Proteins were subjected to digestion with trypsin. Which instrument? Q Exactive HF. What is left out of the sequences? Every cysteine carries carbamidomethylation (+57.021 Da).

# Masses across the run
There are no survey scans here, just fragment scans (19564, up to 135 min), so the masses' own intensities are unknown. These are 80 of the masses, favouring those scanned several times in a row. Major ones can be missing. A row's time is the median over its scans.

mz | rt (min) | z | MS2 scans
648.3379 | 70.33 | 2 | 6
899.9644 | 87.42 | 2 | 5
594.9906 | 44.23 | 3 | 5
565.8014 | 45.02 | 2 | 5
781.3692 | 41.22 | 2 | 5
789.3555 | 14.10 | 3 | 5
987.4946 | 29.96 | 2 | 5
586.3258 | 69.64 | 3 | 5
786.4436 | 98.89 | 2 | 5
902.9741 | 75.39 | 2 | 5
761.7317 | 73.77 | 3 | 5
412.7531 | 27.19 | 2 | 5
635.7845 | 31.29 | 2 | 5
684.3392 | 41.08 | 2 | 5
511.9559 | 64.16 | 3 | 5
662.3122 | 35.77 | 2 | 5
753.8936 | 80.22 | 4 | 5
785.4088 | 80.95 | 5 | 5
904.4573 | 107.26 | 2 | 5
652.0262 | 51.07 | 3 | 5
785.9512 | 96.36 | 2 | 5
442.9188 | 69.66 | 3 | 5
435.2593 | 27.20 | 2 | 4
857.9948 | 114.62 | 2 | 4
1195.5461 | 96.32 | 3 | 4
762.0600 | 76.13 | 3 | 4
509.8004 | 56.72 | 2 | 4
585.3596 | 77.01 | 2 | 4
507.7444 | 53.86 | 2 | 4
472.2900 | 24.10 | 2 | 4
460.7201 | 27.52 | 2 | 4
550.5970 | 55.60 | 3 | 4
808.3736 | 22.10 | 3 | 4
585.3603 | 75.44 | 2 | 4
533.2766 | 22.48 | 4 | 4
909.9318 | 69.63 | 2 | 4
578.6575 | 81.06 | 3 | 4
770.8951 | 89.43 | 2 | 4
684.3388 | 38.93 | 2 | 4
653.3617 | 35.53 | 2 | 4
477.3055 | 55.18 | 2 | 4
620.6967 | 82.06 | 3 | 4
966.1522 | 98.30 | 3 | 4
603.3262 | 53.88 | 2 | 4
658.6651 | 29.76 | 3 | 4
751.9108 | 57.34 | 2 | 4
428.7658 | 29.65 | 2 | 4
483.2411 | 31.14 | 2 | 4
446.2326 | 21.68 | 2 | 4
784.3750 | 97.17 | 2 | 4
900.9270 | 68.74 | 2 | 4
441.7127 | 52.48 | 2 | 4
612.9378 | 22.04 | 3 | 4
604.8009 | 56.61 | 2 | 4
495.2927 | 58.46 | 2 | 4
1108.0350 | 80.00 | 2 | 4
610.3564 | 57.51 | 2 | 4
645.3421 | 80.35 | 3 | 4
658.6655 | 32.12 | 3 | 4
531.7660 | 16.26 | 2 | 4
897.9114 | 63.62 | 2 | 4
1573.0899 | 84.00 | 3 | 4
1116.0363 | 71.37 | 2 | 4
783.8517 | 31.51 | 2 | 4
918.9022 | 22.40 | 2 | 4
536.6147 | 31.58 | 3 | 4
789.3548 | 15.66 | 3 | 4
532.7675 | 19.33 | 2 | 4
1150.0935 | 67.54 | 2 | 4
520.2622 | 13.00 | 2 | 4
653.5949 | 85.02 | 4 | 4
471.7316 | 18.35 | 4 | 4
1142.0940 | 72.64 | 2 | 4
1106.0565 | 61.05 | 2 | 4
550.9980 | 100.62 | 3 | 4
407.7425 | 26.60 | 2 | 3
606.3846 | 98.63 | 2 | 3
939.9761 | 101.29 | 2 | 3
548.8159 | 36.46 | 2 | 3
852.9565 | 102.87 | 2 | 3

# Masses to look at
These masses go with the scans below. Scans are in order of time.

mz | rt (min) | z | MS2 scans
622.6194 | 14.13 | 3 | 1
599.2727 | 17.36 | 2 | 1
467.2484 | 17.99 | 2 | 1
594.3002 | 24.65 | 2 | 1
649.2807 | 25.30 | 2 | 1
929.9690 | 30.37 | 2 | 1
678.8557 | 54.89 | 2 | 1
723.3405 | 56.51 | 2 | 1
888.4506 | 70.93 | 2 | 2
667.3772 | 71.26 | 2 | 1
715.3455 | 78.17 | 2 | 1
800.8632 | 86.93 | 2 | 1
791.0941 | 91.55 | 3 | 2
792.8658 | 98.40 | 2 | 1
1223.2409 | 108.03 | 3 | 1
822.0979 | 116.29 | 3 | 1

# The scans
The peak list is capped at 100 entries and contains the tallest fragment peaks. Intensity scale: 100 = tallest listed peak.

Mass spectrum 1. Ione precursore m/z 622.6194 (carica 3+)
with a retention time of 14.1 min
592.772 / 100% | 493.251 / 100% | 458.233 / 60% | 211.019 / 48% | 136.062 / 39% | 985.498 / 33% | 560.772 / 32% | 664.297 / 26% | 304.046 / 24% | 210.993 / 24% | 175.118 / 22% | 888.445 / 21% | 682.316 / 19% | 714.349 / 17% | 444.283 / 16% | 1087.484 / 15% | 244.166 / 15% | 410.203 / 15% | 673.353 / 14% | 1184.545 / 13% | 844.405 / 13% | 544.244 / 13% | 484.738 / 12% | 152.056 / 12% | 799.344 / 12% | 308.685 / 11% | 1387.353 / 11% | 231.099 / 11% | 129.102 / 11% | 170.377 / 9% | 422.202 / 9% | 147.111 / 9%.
Proposed sequence: TGGGPPSQPPEM(+15.99)QQPADR
Estimated probability: 90%
What each peak is:
- 175.118: y1
- 458.233: y4
- 714.349: y6
- 1087.484: y9
- 544.244: y9²⁺
- 1184.545: y10
- 592.772: y10²⁺
- 682.316: b8
- 560.772: y10-CH4SO²⁺
- 664.297: b8-H2O
- 410.203: internal-PPSQ

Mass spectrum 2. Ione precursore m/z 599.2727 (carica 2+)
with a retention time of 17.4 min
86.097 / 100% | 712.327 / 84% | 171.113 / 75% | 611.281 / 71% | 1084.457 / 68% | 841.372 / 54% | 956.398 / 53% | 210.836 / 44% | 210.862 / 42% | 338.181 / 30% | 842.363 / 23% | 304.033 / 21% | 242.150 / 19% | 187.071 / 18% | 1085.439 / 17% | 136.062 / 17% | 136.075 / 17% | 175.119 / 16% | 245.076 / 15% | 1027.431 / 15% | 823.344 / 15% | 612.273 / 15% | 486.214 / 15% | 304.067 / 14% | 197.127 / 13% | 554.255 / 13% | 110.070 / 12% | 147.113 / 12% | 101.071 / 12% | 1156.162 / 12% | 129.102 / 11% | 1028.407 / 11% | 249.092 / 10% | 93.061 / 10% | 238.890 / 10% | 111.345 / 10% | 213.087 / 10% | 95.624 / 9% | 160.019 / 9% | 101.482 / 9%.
Proposed sequence: LGADETGSEYR
Estimated probability: 99%
What each peak is:
- 175.119: y1
- 338.181: y2
- 554.255: y4
- 611.281: y5
- 712.327: y6
- 841.372: y7
- 956.398: y8
- 1027.431: y9
- 1084.457: y10
- 171.113: b2
- 242.150: b3
- 486.214: b5
- 842.363: b9-H2O
- 187.071: internal-AD
- 245.076: internal-DE
- 86.097: imm. L/I
- 136.075: imm. Y

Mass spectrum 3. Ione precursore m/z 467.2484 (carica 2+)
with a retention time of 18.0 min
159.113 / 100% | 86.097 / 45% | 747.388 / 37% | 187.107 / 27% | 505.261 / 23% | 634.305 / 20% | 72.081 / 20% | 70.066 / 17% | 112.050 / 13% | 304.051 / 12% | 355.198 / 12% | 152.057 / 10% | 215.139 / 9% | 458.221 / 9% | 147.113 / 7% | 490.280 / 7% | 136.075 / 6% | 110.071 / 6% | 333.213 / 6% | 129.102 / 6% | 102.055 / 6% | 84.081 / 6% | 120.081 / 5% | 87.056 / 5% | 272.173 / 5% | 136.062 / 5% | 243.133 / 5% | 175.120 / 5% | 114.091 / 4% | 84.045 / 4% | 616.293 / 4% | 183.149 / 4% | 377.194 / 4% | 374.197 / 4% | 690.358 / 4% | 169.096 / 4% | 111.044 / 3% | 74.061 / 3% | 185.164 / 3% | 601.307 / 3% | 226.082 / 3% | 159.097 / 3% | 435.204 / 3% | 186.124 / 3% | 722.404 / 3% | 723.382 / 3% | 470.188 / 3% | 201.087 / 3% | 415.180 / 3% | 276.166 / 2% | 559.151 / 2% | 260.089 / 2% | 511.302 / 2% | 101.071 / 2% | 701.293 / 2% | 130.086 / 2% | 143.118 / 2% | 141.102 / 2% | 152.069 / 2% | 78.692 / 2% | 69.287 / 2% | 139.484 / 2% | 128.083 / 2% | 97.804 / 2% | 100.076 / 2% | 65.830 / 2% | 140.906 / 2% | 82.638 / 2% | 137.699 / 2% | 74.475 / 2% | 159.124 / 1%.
Proposed sequence: SVLEGDSVK
Estimated probability: 95%
What each peak is:
- 147.113: y1
- 333.213: y3
- 505.261: y5
- 634.305: y6
- 747.388: y7
- 374.197: y7²⁺
- 187.107: b2
- 129.102: y1-H2O
- 130.086: y1-NH3
- 616.293: y6-H2O
- 169.096: b2-H2O
- 159.113: a2
- 215.139: internal-LE-CO
- 243.133: internal-LE
- 260.089: internal-GDS
- 415.180: internal-LEGD
- 72.081: imm. V
- 84.045: imm. E-H2O
- 84.081: imm. K-NH3
- 86.097: imm. L/I
- 102.055: imm. E

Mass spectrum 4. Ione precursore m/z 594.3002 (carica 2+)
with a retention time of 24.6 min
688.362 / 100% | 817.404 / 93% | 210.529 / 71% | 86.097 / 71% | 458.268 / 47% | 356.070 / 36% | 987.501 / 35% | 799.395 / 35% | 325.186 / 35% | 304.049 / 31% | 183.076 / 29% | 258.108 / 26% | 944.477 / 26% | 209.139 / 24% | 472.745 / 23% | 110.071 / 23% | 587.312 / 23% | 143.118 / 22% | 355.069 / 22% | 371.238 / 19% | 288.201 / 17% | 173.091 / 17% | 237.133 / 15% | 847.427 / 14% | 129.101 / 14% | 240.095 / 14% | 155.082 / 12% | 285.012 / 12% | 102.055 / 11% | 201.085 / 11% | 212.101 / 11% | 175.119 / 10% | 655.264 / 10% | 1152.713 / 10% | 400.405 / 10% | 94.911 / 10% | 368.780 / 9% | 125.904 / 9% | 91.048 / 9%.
Proposed sequence: EAGLEDVDAIR
Estimated probability: 99%
What each peak is:
- 175.119: y1
- 288.201: y2
- 688.362: y6
- 817.404: y7
- 987.501: y9
- 201.085: b2
- 258.108: b3
- 799.395: y7-H2O
- 183.076: b2-H2O
- 240.095: b3-H2O
- 102.055: a1
- 173.091: a2
- 86.097: imm. L/I

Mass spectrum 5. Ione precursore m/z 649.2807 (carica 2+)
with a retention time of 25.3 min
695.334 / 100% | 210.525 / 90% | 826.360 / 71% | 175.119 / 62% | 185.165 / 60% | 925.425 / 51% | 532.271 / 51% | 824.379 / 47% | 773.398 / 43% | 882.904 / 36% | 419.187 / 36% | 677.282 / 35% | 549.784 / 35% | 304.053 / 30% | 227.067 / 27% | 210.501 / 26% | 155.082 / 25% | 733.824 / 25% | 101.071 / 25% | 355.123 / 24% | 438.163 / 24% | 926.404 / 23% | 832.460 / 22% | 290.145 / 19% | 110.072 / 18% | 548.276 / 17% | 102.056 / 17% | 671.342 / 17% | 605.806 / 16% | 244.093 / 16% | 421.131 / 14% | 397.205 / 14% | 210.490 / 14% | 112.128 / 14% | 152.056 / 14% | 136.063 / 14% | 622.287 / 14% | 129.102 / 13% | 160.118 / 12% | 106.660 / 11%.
Proposed sequence: EDQTEYLEDR
Estimated probability: 99%
What each peak is:
- 175.119: y1
- 290.145: y2
- 419.187: y3
- 532.271: y4
- 695.334: y5
- 824.379: y6
- 925.425: y7
- 227.067: b2-H2O
- 355.123: b3-H2O
- 102.056: a1
- 101.071: imm. Q

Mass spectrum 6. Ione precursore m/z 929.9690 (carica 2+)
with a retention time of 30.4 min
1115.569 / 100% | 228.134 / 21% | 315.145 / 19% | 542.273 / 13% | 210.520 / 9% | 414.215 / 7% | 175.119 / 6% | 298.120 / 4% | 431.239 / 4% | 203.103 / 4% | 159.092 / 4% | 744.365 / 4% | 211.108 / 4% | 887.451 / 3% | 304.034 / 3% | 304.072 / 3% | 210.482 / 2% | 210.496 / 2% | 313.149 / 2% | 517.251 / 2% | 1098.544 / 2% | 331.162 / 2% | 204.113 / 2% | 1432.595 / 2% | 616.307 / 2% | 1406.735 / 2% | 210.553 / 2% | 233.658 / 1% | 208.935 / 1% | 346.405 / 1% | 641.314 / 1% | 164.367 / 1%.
Proposed sequence: no peptide assigned

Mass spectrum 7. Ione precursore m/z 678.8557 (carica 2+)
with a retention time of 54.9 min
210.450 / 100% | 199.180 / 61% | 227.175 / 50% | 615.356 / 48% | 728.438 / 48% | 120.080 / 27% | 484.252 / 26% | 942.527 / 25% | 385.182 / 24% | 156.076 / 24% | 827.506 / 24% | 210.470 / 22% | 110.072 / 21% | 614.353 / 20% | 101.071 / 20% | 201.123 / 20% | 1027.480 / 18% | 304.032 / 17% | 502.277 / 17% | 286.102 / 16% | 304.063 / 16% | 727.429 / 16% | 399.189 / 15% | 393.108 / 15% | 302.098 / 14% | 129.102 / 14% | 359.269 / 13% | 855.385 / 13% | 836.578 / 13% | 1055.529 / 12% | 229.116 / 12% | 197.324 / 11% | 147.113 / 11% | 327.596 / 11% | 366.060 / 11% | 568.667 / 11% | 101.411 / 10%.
Proposed sequence: LDDADVLLQQAR
Estimated probability: 90%
What each peak is:
- 502.277: y4
- 615.356: y5
- 728.438: y6
- 827.506: y7
- 942.527: y8
- 229.116: b2
- 201.123: a2
- 302.098: internal-DDA
- 101.071: imm. Q

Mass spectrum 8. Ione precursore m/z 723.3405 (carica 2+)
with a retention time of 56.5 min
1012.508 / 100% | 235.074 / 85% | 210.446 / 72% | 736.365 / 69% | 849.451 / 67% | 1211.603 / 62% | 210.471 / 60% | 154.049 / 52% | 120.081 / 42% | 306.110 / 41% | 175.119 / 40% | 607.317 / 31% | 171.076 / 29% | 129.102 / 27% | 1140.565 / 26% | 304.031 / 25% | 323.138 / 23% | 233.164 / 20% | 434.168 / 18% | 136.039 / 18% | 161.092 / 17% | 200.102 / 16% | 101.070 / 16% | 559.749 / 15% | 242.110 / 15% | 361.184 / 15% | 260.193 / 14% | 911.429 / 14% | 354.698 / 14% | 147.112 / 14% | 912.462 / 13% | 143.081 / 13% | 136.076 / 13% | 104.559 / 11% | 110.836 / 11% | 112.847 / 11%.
Proposed sequence: SM(+15.99)AQYIEFVADR
Estimated probability: 99%
What each peak is:
- 175.119: y1
- 361.184: y3
- 607.317: y5
- 736.365: y6
- 849.451: y7
- 1012.508: y8
- 1140.565: y9
- 1211.603: y10
- 235.074: b2
- 306.110: b3
- 434.168: b4
- 171.076: b2-CH4SO
- 200.102: internal-AQ
- 101.070: imm. Q
- 120.081: imm. F
- 136.076: imm. Y

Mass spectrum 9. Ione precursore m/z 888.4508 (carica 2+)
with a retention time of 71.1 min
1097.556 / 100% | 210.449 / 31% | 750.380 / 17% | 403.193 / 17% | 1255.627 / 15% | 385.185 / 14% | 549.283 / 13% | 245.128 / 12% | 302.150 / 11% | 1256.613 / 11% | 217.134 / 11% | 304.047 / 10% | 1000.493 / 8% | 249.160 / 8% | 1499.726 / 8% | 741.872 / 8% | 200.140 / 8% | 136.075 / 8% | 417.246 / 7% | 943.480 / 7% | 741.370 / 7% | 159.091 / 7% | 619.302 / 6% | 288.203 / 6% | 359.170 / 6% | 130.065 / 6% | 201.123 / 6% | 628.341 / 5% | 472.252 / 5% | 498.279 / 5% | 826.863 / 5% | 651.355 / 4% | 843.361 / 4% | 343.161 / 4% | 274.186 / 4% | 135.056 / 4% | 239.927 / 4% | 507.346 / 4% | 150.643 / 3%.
Proposed sequence: LYPFGTPGPSGAVDELR
Estimated probability: 90%
What each peak is:
- 288.203: y2
- 417.246: y3
- 943.480: y9
- 472.252: y9²⁺
- 1000.493: y10
- 1097.556: y11
- 549.283: y11²⁺
- 1255.627: y13
- 1499.726: y15
- 750.380: y15²⁺
- 619.302: y13-H2O²⁺
- 741.370: y15-H2O²⁺
- 741.872: y15-NH3²⁺
- 249.160: a2
- 217.134: internal-PF-CO
- 245.128: internal-PF
- 302.150: internal-PFG
- 343.161: internal-GAVD
- 136.075: imm. Y

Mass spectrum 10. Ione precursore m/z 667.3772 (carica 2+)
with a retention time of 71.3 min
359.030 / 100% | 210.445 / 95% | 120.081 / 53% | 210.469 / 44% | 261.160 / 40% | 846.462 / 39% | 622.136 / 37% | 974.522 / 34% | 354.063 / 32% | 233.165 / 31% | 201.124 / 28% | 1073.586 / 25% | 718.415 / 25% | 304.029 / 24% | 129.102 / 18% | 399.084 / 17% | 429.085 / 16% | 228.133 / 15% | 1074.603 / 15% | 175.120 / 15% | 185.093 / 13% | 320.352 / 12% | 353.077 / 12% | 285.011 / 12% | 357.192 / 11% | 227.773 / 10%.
Proposed sequence: FLVQQLETSLR
Estimated probability: 99%
What each peak is:
- 175.120: y1
- 718.415: y6
- 846.462: y7
- 974.522: y8
- 1073.586: y9
- 261.160: b2
- 233.165: a2
- 120.081: imm. F

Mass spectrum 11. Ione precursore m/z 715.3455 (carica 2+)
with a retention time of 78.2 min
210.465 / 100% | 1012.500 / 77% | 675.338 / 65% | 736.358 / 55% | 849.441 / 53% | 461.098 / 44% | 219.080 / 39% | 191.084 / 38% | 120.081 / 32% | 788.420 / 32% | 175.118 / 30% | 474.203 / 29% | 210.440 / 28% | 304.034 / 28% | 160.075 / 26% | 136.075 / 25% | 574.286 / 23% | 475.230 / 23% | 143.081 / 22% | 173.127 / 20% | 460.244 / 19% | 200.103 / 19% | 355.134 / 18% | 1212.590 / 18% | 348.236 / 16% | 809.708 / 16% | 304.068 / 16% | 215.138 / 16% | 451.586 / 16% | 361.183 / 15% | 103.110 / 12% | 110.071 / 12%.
Against scan 8, this peptide measures about 15.99 Da lighter. Shared peaks include that scan's y1, y3, y6, y7 and y8. Moved by the same mass: that scan's b2 to 219.080.
Proposed sequence: SMAQYIEFVADR
Estimated probability: 99%
What each peak is:
- 175.118: y1
- 361.183: y3
- 460.244: y4
- 736.358: y6
- 849.441: y7
- 1012.500: y8
- 219.080: b2
- 191.084: a2
- 120.081: imm. F
- 136.075: imm. Y

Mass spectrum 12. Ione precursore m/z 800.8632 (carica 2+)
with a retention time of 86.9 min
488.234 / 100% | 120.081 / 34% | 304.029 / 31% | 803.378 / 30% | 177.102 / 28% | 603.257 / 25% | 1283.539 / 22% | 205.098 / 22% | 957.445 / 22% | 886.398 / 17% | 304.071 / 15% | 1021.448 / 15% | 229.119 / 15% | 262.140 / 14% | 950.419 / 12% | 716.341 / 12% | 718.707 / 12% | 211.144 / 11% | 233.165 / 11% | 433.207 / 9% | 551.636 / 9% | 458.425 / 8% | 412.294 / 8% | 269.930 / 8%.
Proposed sequence: GFLDFAM(+15.99)SIDPEDK
Estimated probability: 99%
What each peak is:
- 262.140: y2
- 488.234: y4
- 603.257: y5
- 716.341: y6
- 803.378: y7
- 950.419: y8
- 1021.448: y9
- 1283.539: y11
- 205.098: b2
- 433.207: b4
- 957.445: y9-CH4SO
- 177.102: a2
- 229.119: internal-LD
- 120.081: imm. F

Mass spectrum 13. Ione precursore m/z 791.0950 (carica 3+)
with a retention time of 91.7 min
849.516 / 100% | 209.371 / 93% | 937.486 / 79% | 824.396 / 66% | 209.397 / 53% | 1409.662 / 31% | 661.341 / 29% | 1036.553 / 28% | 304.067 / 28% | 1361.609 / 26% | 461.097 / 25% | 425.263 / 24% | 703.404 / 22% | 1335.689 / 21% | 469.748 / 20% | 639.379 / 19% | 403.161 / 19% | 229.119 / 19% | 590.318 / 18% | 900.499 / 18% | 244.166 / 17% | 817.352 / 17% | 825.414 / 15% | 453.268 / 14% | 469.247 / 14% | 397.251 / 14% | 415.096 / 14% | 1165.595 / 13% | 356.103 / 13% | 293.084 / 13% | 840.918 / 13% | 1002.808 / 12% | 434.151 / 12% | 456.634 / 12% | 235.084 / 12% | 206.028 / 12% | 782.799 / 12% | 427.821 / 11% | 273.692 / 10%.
Proposed sequence: NHPQLAYLVEEDIPILEHLK
Estimated probability: 90%
What each peak is:
- 397.251: y3
- 639.379: y5
- 849.516: y7
- 425.263: y7²⁺
- 661.341: b6
- 824.396: b7
- 937.486: b8
- 469.247: b8²⁺
- 1036.553: b9
- 1165.595: b10
- 1409.662: b12
- 235.084: b2-NH3
- 229.119: internal-VE
- 453.268: internal-PILE

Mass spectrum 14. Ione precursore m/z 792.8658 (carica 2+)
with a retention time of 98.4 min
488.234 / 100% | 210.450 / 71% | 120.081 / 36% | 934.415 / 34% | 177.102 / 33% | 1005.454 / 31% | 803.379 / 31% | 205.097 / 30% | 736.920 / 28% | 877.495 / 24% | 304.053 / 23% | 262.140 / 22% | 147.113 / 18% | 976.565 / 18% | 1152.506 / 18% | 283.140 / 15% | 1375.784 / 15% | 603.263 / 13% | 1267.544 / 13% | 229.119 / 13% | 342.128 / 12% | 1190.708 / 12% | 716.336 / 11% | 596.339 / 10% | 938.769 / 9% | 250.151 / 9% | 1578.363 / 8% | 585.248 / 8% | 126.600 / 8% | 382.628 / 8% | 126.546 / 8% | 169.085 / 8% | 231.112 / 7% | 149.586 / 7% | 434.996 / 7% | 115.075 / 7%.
Compared with scan 12, the neutral mass is about 15.99 Da lighter. The peaks in common include that scan's b2, y2, y4, y5, y6 and y7. Shifted by that mass: scan 12's y8 to 934.415, y9 to 1005.454, y11 to 1267.544.
Proposed sequence: GFLDFAMSIDPEDK
Estimated probability: 99%
What each peak is:
- 147.113: y1
- 262.140: y2
- 488.234: y4
- 603.263: y5
- 716.336: y6
- 803.379: y7
- 934.415: y8
- 1005.454: y9
- 1152.506: y10
- 1267.544: y11
- 205.097: b2
- 585.248: y5-H2O
- 177.102: a2
- 229.119: internal-LD
- 342.128: internal-DPE
- 120.081: imm. F
Probably mixed in: IPGGATLVFEVELLK/2 at m/z 793.47, with y7 877.495, y8 976.565, y10 1190.708, y13 1375.784

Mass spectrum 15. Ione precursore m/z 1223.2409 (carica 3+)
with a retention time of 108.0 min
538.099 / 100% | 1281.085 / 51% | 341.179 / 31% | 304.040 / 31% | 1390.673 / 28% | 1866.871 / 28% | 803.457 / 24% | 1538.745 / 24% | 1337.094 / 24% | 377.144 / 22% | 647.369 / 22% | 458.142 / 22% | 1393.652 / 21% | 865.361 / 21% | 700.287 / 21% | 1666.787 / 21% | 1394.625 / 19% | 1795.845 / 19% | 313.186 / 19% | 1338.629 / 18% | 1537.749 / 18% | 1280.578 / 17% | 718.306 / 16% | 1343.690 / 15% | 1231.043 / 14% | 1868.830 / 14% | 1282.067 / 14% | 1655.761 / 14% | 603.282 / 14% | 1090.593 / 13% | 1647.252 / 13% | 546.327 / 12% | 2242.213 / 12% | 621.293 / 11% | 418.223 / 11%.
Proposed sequence: SGTIFDNFLITNDEAYAEEFGNETWGVTKAAEK
Estimated probability: 90%
What each peak is:
- 418.223: y4
- 546.327: y5
- 647.369: y6
- 803.457: y8
- 1090.593: y10
- 1390.673: y13
- 1537.749: y14
- 1666.787: y15
- 1795.845: y16
- 1866.871: y17
- 1280.578: y23²⁺
- 1337.094: y24²⁺
- 1393.652: y25²⁺
- 621.293: b6
- 341.179: b4-H2O
- 603.282: b6-H2O
- 718.306: b7-NH3
- 865.361: b8-NH3
- 377.144: internal-FDN
- 1281.085: y23²⁺+i
- 1538.745: y14+i

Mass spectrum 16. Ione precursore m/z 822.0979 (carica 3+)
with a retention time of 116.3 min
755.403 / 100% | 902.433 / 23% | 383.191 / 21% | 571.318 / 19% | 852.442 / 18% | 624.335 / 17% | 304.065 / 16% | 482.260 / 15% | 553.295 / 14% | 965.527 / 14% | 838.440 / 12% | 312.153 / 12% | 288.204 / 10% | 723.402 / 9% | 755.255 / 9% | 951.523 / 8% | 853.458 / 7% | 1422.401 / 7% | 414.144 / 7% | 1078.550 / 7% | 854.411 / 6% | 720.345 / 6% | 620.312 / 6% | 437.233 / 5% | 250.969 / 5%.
Proposed sequence: DPVAVAAVELLEQNLM(+15.99)PSPGELR
Estimated probability: 99%
What each peak is:
- 288.204: y2
- 571.318: y5
- 755.403: y7
- 902.433: y8
- 312.153: b3
- 383.191: b4
- 482.260: b5
- 553.295: b6
- 624.335: b7
- 723.402: b8
- 852.442: b9
- 965.527: b10
- 838.440: y8-CH4SO
- 951.523: y9-CH4SO
- 620.312: y11-H2O²⁺

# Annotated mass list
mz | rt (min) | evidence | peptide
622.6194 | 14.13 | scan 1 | TGGGPPSQPPEM(+15.99)QQPADR
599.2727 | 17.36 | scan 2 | LGADETGSEYR
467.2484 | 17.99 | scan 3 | SVLEGDSVK
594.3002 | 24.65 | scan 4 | EAGLEDVDAIR
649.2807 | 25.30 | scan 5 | EDQTEYLEDR
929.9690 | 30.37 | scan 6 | unknown
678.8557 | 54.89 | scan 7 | LDDADVLLQQAR
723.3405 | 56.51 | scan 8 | SM(+15.99)AQYIEFVADR
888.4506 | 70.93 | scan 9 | LYPFGTPGPSGAVDELR
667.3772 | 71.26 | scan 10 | FLVQQLETSLR
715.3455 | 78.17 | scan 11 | SMAQYIEFVADR
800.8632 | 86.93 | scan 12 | GFLDFAM(+15.99)SIDPEDK
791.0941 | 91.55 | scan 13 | NHPQLAYLVEEDIPILEHLK
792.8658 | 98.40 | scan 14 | GFLDFAMSIDPEDK
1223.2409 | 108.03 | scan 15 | SGTIFDNFLITNDEAYAEEFGNETWGVTKAAEK
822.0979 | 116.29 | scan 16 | DPVAVAAVELLEQNLM(+15.99)PSPGELR